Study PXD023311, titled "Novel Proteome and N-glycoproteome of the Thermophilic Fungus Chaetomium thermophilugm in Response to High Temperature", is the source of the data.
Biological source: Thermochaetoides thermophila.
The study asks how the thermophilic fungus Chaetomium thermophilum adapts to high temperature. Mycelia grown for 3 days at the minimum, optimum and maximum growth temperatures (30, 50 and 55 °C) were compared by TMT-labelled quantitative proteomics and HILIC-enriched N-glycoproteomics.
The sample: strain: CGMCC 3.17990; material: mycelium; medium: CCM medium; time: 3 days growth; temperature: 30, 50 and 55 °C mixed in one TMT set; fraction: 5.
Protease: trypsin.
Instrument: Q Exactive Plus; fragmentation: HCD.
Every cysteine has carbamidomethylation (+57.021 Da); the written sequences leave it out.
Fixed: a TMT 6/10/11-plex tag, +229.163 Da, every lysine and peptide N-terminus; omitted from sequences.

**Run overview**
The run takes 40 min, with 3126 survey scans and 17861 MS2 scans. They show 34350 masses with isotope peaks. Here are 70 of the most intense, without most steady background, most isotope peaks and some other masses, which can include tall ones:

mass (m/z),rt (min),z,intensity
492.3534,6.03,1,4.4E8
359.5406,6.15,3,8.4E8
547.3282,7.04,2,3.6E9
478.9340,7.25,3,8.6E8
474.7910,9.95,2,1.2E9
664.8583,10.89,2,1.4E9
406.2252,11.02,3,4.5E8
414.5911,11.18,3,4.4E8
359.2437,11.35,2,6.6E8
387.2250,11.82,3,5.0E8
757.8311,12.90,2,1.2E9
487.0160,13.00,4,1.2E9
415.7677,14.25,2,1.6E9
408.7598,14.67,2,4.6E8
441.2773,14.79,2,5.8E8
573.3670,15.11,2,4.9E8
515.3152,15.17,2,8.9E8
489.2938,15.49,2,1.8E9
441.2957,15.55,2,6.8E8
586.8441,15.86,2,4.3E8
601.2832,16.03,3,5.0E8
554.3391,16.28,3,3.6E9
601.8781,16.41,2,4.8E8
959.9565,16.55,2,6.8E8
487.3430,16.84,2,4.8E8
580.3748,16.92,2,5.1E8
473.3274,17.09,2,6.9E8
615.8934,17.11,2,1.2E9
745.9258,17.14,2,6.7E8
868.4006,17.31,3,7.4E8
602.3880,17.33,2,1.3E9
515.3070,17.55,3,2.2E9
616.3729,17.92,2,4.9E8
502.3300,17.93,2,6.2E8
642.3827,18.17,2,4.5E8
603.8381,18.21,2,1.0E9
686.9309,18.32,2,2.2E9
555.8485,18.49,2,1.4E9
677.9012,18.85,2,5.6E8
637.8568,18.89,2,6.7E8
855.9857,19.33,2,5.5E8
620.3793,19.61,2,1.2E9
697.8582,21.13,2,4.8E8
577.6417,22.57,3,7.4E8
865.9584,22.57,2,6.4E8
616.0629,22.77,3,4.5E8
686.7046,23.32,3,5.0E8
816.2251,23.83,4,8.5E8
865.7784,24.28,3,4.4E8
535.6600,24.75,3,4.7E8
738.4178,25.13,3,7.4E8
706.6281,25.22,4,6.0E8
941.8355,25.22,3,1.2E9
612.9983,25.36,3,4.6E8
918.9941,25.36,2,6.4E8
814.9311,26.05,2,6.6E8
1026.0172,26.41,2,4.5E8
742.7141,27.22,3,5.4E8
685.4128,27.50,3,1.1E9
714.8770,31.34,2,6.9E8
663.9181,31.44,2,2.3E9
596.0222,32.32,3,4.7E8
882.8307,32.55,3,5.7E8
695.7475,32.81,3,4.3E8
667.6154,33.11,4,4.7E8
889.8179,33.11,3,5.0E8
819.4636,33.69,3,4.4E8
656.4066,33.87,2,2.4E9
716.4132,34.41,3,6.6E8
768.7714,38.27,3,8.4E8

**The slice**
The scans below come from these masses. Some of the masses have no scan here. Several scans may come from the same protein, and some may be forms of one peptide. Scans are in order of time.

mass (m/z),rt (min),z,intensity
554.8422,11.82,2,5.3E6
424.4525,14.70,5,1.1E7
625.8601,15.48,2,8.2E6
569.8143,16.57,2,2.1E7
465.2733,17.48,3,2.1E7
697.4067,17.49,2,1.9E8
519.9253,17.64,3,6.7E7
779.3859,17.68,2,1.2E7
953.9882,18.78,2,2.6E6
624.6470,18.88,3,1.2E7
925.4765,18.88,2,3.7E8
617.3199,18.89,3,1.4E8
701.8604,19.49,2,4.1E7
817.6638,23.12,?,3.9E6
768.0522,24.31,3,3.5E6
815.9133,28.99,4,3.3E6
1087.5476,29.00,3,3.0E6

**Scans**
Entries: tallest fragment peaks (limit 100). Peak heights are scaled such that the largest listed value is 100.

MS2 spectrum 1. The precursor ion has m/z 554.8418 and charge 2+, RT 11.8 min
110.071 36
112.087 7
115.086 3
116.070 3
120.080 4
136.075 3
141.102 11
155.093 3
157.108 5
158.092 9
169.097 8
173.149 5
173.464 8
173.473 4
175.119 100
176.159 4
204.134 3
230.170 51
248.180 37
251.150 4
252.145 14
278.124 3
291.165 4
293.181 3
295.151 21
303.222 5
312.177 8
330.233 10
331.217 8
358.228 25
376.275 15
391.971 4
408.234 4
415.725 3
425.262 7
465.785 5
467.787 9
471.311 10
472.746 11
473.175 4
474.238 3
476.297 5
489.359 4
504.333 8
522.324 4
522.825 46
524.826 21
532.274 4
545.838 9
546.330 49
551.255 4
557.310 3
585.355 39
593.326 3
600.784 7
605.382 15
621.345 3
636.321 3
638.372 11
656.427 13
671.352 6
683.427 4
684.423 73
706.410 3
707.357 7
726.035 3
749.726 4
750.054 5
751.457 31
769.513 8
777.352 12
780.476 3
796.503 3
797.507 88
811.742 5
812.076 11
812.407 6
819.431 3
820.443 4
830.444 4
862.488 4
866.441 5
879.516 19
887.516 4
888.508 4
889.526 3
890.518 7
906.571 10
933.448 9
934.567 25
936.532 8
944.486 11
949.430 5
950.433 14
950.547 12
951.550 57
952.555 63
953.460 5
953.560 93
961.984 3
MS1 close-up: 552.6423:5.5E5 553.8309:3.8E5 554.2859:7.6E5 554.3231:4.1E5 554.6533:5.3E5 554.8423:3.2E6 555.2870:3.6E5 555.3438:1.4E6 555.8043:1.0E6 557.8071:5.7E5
Ion assignments: 110.071 immonium H, 112.087 immonium R-NH3, 157.108 y1-H2O, 158.092 y1-NH3, 175.119 y1, 230.170 cleaved tag, 251.150 internal IH, 295.151 y2-NH3, 312.177 y2, 330.233 a1, 358.228 b1, 408.234 y3-NH3, 425.262 y3, 467.787 b6(2+), 471.311 b2, 545.838 precursor-H2O(2+), 546.330 precursor-NH3(2+), 585.355 b3, 621.345 y5-NH3, 638.372 y5, 656.427 a4, 684.423 b4, 751.457 y6, 769.513 a5, 780.476 b5-NH3, 797.507 b5, 906.571 a6, 934.567 b6
Sequence: QLNVIHR (high)
Protein: Ribosomal protein L15 (CTHT_0002100, G0RZ88, Chaetomium thermophilum)

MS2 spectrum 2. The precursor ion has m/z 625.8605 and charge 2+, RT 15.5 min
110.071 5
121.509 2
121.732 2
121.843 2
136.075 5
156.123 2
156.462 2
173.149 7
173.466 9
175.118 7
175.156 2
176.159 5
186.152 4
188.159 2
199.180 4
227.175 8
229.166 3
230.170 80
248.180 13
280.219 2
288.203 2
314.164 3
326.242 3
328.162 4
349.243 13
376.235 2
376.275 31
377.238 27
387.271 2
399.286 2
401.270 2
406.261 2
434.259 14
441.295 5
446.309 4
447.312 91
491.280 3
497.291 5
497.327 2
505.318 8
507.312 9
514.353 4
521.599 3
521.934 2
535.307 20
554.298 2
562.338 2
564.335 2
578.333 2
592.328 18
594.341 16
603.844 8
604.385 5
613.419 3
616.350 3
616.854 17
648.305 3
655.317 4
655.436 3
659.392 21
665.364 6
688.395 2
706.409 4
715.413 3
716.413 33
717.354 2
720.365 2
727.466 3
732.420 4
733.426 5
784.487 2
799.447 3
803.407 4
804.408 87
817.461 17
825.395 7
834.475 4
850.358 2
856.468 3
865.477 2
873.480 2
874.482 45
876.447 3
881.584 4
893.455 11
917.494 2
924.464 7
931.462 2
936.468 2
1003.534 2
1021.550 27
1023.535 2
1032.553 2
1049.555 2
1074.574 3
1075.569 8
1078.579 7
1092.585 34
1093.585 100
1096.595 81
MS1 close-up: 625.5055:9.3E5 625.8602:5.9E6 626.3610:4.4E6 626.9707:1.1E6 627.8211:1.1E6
Ion assignments: 230.170 cleaved tag, 349.243 a1, 376.275 y1, 377.238 b1, 406.261 a2, 434.259 b2, 447.312 y2, 507.312 a3, 535.307 b3, 562.338 y3, 564.335 a4, 592.328 b4, 616.854 precursor-H2O(2+), 659.392 y4, 716.413 y5, 799.447 y6-H2O, 804.408 b6, 817.461 y6, 856.468 y7-H2O, 874.482 y7
Sequence: FGTGPDAK (high)
Protein: Signal peptidase complex catalytic subunit SEC11 (CTHT_0035830, G0S718, Chaetomium thermophilum)

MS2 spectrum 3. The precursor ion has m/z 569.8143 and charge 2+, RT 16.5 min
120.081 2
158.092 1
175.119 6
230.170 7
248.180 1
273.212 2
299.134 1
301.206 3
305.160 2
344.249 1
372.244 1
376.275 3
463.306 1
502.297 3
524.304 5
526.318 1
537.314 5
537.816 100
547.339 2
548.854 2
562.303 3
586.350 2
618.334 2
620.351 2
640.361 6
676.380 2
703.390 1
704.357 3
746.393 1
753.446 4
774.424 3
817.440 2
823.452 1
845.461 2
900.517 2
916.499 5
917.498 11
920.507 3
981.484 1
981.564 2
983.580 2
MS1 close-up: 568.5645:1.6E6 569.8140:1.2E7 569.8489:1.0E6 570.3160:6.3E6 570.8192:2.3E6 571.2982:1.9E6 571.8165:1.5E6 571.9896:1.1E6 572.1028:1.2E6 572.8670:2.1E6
Ion assignments: 120.081 immonium F, 158.092 y1-NH3, 175.119 y1, 230.170 cleaved tag, 273.212 a1, 301.206 b1, 305.160 y2-NH3, 344.249 a2, 372.244 b2, 526.318 b4-CH4SO, 537.816 precursor-CH4SO(2+), 620.351 y5, 640.361 b5-CH4SO, 703.390 y6-CH4SO, 704.357 b5, 753.446 b6-CH4SO, 774.424 y7-CH4SO, 817.440 b6, 900.517 b7-CH4SO
Sequence: AAM(+15.99)ANIFR (fairly high)
Protein: inositol-3-phosphate synthase (CTHT_0052500, G0SDP4, Chaetomium thermophilum)

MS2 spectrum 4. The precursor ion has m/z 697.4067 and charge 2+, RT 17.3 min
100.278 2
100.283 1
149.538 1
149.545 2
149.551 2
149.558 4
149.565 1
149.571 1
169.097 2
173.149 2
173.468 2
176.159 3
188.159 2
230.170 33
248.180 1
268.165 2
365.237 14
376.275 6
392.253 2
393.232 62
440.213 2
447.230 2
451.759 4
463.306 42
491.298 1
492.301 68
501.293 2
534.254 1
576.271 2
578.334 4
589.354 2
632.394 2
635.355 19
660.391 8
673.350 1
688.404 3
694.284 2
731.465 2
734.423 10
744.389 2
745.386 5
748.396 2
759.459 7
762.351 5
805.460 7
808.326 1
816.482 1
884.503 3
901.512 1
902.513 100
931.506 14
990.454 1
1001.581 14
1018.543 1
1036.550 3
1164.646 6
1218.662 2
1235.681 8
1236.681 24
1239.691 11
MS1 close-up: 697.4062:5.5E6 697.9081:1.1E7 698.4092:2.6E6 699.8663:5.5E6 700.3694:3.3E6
Ion assignments: 169.097 internal PA, 230.170 cleaved tag, 268.165 internal VPA, 365.237 a1, 376.275 y1, 393.232 b1, 440.213 internal PAVGD, 451.759 y7(2+), 463.306 y2, 492.301 b2, 501.293 y8(2+), 578.334 y3, 589.354 b3, 632.394 a4, 635.355 y4, 660.391 b4, 688.404 precursor-H2O(2+), 731.465 a5, 734.423 y5, 759.459 b5, 805.460 y6, 816.482 b6, 884.503 y7-H2O, 902.513 y7, 931.506 b7, 1001.581 y8, 1018.543 b8
Sequence: YVPAVGDSK (high)
Protein: inositol-3-phosphate synthase (CTHT_0052500, G0SDP4, Chaetomium thermophilum)

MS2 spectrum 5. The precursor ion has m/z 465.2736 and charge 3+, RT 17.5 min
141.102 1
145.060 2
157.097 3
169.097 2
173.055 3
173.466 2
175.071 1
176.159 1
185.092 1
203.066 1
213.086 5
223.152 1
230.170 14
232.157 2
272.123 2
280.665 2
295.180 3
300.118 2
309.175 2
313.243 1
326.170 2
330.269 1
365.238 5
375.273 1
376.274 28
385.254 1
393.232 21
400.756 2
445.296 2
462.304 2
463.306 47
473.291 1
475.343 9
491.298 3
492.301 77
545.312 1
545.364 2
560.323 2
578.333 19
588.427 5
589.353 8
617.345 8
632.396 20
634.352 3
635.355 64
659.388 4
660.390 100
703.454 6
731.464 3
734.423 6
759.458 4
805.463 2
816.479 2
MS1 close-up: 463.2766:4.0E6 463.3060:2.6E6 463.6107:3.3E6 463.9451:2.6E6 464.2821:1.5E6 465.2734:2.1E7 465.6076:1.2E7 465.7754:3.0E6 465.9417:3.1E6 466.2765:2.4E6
Same neutral mass as scan 4, in a different charge state and at about the same time. Shared peaks include scan 4's b5, b6, y1, y2, y3, y4, y5 and y6.
Ion assignments: 141.102 internal PA-CO, 145.060 internal GD-CO, 157.097 internal VG, 169.097 internal PA, 173.055 internal GD, 175.071 internal DS-CO, 203.066 internal DS, 223.152 y2-H2O(2+), 230.170 cleaved tag, 232.157 y2(2+), 272.123 internal VGD, 280.665 y3-H2O(2+), 309.175 y4-H2O(2+), 365.238 a1, 376.274 y1, 393.232 b1, 445.296 y2-H2O, 463.306 y2, 492.301 b2, 560.323 y3-H2O, 578.333 y3, 589.353 b3, 617.345 y4-H2O, 632.396 a4, 635.355 y4, 660.390 b4, 731.464 a5, 734.423 y5, 759.458 b5, 805.463 y6, 816.479 b6
Sequence: YVPAVGDSK (high)
Protein: inositol-3-phosphate synthase (CTHT_0052500, G0SDP4, Chaetomium thermophilum)

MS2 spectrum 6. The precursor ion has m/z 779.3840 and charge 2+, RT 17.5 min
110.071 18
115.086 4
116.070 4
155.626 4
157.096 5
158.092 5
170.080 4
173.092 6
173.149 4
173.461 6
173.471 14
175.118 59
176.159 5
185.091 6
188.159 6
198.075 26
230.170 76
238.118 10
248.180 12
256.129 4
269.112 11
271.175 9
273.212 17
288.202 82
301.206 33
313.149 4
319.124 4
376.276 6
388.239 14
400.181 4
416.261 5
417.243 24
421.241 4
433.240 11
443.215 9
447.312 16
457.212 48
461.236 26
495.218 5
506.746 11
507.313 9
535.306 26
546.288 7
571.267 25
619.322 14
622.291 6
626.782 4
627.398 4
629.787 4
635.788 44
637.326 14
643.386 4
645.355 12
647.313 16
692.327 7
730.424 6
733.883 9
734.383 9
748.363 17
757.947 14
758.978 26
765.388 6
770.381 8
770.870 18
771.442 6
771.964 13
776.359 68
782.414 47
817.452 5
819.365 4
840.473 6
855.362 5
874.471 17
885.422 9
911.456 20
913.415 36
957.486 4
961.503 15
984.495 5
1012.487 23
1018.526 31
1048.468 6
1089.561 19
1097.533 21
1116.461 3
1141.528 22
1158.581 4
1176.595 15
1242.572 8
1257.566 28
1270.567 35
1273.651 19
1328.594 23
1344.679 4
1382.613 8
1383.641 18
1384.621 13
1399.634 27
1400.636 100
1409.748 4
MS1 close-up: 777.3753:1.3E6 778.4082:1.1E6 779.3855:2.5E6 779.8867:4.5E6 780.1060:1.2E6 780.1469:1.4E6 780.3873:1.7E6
Ion assignments: 110.071 immonium H, 158.092 y1-NH3, 175.118 y1, 230.170 cleaved tag, 271.175 y2-NH3, 273.212 a1, 288.202 y2, 301.206 b1, 417.243 y3, 433.240 a2, 457.212 b5(2+), 461.236 b2, 495.218 internal EHVE, 506.746 b6(2+), 546.288 y4, 571.267 b7(2+), 619.322 a3, 626.782 b8-H2O(2+), 635.788 b8(2+), 645.355 y5, 647.313 b3, 692.327 b9(2+), 748.363 a4, 765.388 y6-NH3, 770.381 precursor-H2O(2+), 770.870 precursor-NH3(2+), 776.359 b4, 782.414 y6, 885.422 a5, 911.456 y7, 913.415 b5, 984.495 a6, 1012.487 b6, 1097.533 y8, 1141.528 b7, 1242.572 a8, 1257.566 y9, 1270.567 b8, 1383.641 b9
Sequence: ACWEHVEEIR (high)
Protein: inositol-3-phosphate synthase (CTHT_0052500, G0SDP4, Chaetomium thermophilum)

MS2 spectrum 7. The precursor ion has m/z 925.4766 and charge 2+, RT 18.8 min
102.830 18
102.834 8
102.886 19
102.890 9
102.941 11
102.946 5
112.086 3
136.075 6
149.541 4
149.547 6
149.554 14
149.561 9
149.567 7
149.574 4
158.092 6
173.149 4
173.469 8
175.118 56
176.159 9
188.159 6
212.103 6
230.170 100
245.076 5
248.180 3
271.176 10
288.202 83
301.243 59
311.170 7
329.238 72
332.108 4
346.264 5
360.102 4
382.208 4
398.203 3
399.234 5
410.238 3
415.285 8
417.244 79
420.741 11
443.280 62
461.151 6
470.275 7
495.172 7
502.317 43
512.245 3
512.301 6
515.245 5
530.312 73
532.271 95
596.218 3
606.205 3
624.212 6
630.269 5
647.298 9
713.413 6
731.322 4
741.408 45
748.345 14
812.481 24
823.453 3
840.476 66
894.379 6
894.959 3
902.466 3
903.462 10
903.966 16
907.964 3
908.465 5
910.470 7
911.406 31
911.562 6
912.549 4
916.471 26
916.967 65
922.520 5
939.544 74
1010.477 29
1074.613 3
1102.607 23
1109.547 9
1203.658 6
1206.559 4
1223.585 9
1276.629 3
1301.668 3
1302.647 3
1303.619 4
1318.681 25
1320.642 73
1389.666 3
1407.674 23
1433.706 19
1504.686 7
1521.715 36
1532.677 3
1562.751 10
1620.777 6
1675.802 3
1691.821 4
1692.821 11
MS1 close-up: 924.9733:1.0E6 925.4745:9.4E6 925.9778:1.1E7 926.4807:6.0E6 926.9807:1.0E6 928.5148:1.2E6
Ion assignments: 112.086 immonium R-NH3, 136.075 immonium Y, 158.092 y1-NH3, 175.118 y1, 212.103 internal PN, 230.170 cleaved tag, 245.076 internal DE, 271.176 y2-NH3, 288.202 y2, 301.243 a1, 311.170 internal PNV, 329.238 b1, 332.108 internal TDD, 360.102 internal DDE, 398.203 internal SPNV, 399.234 y3-H2O, 410.238 internal PNVV, 415.285 a2, 417.244 y3, 443.280 b2, 461.151 internal TDDE, 495.172 internal YTDD, 502.317 a3, 512.301 b3-H2O, 515.245 y4-NH3, 530.312 b3, 532.271 y4, 630.269 y5-NH3, 647.298 y5, 713.413 a5, 731.322 y6-NH3, 741.408 b5, 748.345 y6, 812.481 a6, 823.453 b6-NH3, 840.476 b6, 894.379 y7-NH3, 911.406 y7, 916.471 precursor-H2O(2+), 916.967 precursor-NH3(2+), 922.520 b7-NH3, 939.544 b7, 1010.477 y8, 1074.613 a8, 1102.607 b8, 1109.547 y9, 1203.658 b9, 1206.559 y10-NH3, 1223.585 y10, 1303.619 y11-NH3, 1318.681 b10, 1320.642 y11, 1389.666 y12-H2O, 1407.674 y12, 1433.706 b11, 1504.686 y13-NH3, 1521.715 y13, 1562.751 b12
Sequence: VNSPNVVYTDDEIR (high)
Protein: inositol-3-phosphate synthase (CTHT_0052500, G0SDP4, Chaetomium thermophilum)

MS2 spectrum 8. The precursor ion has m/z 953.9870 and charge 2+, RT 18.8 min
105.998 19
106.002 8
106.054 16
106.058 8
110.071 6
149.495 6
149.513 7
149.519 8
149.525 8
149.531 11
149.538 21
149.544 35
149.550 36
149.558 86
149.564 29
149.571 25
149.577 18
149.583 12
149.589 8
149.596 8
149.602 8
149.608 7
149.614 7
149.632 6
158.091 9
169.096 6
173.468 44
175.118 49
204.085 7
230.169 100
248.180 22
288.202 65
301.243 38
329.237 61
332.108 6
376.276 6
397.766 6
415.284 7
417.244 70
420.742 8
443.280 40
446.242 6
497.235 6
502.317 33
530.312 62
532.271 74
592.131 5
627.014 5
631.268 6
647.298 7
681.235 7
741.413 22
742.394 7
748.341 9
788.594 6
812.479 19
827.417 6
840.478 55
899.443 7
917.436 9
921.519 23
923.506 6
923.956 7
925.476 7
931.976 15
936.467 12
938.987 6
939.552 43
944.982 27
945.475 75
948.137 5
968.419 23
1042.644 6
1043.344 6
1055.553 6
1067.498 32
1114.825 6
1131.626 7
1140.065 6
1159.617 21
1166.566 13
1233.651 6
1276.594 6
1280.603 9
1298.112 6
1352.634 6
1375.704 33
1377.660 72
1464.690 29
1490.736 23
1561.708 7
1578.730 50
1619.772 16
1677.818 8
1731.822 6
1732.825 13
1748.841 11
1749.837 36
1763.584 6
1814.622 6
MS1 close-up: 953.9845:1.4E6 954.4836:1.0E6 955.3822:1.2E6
Ion assignments: no ion series assigned
Sequence: no reliable match

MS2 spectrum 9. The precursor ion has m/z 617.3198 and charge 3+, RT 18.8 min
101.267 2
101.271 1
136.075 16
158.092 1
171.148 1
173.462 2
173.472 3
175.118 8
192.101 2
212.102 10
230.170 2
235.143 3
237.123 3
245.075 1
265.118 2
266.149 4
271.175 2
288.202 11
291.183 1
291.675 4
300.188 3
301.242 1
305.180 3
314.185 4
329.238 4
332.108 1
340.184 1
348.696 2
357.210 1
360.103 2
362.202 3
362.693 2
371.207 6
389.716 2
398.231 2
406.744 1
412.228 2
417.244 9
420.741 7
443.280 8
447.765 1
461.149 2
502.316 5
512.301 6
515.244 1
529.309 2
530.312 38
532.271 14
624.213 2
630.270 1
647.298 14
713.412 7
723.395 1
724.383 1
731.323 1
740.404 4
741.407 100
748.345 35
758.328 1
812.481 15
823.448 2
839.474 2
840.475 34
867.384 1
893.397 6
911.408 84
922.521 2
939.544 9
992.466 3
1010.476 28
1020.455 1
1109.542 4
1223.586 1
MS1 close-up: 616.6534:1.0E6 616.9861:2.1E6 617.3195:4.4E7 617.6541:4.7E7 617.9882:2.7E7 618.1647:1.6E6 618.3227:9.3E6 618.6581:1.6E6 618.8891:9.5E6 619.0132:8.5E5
The same neutral mass as scan 7, at another charge and at about the same time. Recurring here: that scan's y3, y4, y5, y6, y7, y8, y9 and y10.
Ion assignments: 136.075 immonium Y, 158.092 y1-NH3, 175.118 y1, 212.102 internal PN, 230.170 cleaved tag, 237.123 internal YT-CO, 245.075 internal DE, 265.118 internal YT, 271.175 y2-NH3, 288.202 y2, 301.242 a1, 329.238 b1, 332.108 internal TDD, 360.103 internal DDE, 417.244 y3, 443.280 b2, 461.149 internal TDDE, 502.316 a3, 512.301 b3-H2O, 515.244 y4-NH3, 530.312 b3, 532.271 y4, 630.270 y5-NH3, 647.298 y5, 713.412 a5, 723.395 b5-H2O, 724.383 b5-NH3, 731.323 y6-NH3, 741.407 b5, 748.345 y6, 812.481 a6, 823.448 b6-NH3, 840.475 b6, 893.397 y7-H2O, 911.408 y7, 922.521 b7-NH3, 939.544 b7, 992.466 y8-H2O, 1010.476 y8, 1109.542 y9, 1223.586 y10
Sequence: VNSPNVVYTDDEIR (high)
Protein: inositol-3-phosphate synthase (CTHT_0052500, G0SDP4, Chaetomium thermophilum)

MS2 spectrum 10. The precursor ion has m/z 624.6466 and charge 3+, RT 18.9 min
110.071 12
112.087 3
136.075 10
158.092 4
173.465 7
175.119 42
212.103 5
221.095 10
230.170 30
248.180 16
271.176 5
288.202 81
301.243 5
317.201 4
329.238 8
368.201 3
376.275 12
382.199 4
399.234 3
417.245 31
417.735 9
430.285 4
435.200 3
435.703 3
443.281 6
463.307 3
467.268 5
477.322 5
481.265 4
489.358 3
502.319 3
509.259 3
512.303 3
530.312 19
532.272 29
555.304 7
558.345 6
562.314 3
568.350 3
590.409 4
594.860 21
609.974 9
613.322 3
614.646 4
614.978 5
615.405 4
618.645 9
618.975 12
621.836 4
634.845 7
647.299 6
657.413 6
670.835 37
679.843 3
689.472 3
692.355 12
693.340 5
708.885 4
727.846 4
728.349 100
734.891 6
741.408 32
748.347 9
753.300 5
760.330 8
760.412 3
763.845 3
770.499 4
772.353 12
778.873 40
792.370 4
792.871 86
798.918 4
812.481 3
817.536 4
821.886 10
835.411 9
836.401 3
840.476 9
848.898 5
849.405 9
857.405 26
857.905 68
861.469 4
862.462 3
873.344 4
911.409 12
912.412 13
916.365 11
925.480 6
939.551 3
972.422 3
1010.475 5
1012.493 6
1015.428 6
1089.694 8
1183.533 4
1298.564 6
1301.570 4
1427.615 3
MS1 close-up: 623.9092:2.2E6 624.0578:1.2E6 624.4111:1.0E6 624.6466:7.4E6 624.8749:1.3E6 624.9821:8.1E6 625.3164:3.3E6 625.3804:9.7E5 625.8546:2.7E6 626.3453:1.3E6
Ion assignments: no ion series assigned
Sequence: no reliable match

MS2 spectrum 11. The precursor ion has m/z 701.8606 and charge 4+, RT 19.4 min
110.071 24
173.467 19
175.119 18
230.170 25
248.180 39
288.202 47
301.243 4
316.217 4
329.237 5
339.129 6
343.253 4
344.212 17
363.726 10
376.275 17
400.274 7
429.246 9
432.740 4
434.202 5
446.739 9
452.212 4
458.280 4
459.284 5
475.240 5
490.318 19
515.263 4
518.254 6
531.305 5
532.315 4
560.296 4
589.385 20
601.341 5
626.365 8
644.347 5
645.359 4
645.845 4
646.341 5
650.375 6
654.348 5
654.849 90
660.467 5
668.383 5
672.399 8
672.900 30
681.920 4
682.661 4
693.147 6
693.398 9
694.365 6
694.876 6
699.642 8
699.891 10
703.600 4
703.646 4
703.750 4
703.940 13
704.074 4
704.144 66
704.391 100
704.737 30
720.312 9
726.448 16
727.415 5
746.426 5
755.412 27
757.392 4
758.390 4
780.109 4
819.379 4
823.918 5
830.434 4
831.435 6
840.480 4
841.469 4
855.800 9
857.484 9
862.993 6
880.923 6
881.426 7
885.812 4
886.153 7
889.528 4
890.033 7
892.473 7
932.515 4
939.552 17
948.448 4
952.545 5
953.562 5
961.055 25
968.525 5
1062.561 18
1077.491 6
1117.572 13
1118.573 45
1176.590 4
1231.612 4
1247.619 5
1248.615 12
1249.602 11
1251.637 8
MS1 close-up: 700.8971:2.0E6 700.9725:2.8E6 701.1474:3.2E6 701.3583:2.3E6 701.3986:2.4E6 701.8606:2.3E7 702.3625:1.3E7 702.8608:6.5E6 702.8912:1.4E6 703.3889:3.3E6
Ion assignments: no ion series assigned
Sequence: unassigned

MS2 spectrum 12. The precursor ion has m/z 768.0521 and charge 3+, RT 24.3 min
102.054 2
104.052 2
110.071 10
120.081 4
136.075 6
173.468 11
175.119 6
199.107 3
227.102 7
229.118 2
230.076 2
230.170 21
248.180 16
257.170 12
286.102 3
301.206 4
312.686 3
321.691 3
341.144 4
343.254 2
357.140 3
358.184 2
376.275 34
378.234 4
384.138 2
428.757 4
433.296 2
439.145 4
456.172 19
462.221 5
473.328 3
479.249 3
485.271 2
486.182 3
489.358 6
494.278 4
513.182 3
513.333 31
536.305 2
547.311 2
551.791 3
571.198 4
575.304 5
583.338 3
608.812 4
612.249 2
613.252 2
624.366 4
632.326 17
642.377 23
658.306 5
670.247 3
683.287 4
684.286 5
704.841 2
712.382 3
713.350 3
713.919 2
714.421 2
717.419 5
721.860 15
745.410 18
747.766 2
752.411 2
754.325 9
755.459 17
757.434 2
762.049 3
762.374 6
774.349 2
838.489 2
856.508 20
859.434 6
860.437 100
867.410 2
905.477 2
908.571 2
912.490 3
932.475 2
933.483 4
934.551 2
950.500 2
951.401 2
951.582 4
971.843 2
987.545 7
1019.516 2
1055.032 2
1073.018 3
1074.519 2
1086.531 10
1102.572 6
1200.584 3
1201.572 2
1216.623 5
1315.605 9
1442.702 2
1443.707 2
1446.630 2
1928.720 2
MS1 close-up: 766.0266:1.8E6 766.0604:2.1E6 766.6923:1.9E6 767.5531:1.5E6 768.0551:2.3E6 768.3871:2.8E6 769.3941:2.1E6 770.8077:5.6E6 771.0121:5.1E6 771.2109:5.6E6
Ion assignments: no ion series assigned
Sequence: not identified

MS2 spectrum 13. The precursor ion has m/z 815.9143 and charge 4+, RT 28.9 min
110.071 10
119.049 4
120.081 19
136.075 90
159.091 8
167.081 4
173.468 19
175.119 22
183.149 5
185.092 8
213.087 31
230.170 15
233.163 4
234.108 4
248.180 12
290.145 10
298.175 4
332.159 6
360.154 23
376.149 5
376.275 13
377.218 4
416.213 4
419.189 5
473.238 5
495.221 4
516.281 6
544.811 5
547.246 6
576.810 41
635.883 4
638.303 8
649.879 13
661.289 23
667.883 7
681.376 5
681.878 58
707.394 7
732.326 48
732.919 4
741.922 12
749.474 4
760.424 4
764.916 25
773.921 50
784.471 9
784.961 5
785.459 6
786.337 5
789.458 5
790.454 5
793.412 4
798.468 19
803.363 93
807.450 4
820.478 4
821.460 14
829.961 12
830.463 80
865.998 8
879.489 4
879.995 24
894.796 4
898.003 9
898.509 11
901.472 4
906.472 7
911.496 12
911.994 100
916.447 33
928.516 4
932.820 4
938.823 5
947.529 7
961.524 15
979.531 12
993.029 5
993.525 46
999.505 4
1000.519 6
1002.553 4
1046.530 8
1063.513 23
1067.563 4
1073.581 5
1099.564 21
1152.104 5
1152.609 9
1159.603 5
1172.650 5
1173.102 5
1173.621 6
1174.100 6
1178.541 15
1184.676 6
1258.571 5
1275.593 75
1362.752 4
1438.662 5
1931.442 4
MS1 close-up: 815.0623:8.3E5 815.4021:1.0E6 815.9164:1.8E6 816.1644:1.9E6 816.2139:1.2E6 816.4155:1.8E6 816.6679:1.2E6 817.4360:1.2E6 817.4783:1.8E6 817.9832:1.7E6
Ion assignments: 120.081 immonium F, 136.075 immonium Y, 167.081 internal PS-H2O, 175.119 y1, 185.092 internal PS, 213.087 internal PD, 230.170 cleaved tag, 290.145 y2, 298.175 internal LPS, 360.154 internal PDF, 376.149 internal YPD, 419.189 y3, 473.238 internal PDFI, 547.246 y4, 576.810 b6(2+), 638.303 y11(2+), 661.289 y5, 681.878 b8(2+), 732.326 y6, 764.916 b10-H2O(2+), 773.921 b10(2+), 786.337 y7-NH3, 803.363 y7, 821.460 b11-H2O(2+), 830.463 b11(2+), 911.994 b12(2+), 916.447 y8, 993.525 b13(2+), 1063.513 y9, 1099.564 b15(2+), 1152.609 b6, 1173.102 b16(2+), 1178.541 y10, 1258.571 y11-NH3, 1275.593 y11, 1362.752 b8, 1438.662 y12
Sequence: EM(+15.99)ASMKPLPSIYYPDFIAANQEDR (medium) or EMASM(+15.99)KPLPSIYYPDFIAANQEDR (very low)
The doubt is over which residue is modified.
Protein: inositol-3-phosphate synthase (CTHT_0052500, G0SDP4, Chaetomium thermophilum)

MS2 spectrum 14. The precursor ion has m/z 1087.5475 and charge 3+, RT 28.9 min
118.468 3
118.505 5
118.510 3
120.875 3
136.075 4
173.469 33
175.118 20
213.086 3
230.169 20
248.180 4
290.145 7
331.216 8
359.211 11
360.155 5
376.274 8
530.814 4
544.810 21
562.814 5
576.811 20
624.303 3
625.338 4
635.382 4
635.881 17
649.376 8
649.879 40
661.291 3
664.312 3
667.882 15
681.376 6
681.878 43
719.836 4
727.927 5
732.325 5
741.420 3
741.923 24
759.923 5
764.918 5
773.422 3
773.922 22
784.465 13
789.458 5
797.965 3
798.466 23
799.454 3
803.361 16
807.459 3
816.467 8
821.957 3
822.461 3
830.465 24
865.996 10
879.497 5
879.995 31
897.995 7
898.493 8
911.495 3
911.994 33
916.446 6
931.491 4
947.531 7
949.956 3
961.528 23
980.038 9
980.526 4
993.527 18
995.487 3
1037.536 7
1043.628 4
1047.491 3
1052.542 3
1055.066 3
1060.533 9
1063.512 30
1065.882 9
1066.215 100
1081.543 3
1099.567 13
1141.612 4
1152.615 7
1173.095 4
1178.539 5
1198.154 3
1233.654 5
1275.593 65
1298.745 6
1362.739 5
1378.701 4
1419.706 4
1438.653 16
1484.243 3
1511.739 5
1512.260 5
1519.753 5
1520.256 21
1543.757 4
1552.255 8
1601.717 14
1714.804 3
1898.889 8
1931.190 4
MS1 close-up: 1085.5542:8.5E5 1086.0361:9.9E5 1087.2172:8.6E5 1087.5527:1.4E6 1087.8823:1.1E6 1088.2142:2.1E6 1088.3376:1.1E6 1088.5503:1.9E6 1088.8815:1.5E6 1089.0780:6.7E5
Ion assignments: 136.075 immonium Y, 175.118 y1, 213.086 internal PD, 230.169 cleaved tag, 290.145 y2, 331.216 a1, 359.211 b1, 360.155 internal PDF, 576.811 b6(2+), 624.303 internal PSIYY, 625.338 b7(2+), 661.291 y5, 664.312 b4, 681.878 b8(2+), 719.836 y12(2+), 732.325 y6, 764.918 b10-H2O(2+), 773.922 b10(2+), 803.361 y7, 821.957 b11-NH3(2+), 822.461 b11-NH3(2+) 13C, 830.465 b11(2+), 911.994 b12(2+), 916.446 y8, 949.956 y16(2+), 993.527 b13(2+), 1063.512 y9, 1066.215 precursor-CH4SO(3+), 1081.543 precursor-H2O(3+), 1099.567 b15(2+), 1152.615 b6, 1173.095 b16(2+), 1178.539 y10, 1233.654 y19(2+), 1275.593 y11, 1298.745 b8-CH4SO, 1362.739 b8, 1438.653 y12, 1543.757 b23(2+), 1601.717 y13, 1714.804 y14, 1898.889 y16
Sequence: EM(+15.99)ASMKPLPSIYYPDFIAANQEDR (fairly high) or EMASM(+15.99)KPLPSIYYPDFIAANQEDR (very low)
The doubt is over which residue is modified.
Protein: inositol-3-phosphate synthase (CTHT_0052500, G0SDP4, Chaetomium thermophilum)

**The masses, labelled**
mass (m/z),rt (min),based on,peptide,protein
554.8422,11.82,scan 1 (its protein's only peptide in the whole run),QLNVIHR,Ribosomal protein L15 (G0RZ88) (rests on one peptide)
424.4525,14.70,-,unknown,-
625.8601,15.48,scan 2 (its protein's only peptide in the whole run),FGTGPDAK,Signal peptidase complex catalytic subunit SEC11 (G0S718) (rests on one peptide)
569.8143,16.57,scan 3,AAM(+15.99)ANIFR,inositol-3-phosphate synthase (G0SDP4)
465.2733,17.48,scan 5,YVPAVGDSK,inositol-3-phosphate synthase (G0SDP4)
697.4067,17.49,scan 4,YVPAVGDSK,inositol-3-phosphate synthase (G0SDP4)
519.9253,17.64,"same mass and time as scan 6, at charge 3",ACWEHVEEIR,inositol-3-phosphate synthase (G0SDP4)
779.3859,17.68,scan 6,ACWEHVEEIR,inositol-3-phosphate synthase (G0SDP4)
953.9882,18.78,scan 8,unknown,-
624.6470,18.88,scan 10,unknown,-
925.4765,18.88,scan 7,VNSPNVVYTDDEIR,inositol-3-phosphate synthase (G0SDP4)
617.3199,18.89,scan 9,VNSPNVVYTDDEIR,inositol-3-phosphate synthase (G0SDP4)
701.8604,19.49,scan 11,unknown,-
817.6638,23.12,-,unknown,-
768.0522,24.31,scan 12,unknown,-
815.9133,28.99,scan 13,EM(+15.99)ASMKPLPSIYYPDFIAANQEDR (site uncertain),inositol-3-phosphate synthase (G0SDP4)
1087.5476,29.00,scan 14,EM(+15.99)ASMKPLPSIYYPDFIAANQEDR (site uncertain),inositol-3-phosphate synthase (G0SDP4)

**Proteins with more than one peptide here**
- Scans 3, 4, 5, 6, 7, 9, 13 and 14: 5 peptides of inositol-3-phosphate synthase (CTHT_0052500, G0SDP4, Chaetomium thermophilum). These scans cover residues 43-56, 204-227, 237-246, 424-432 and 527-534 of its 552 residues.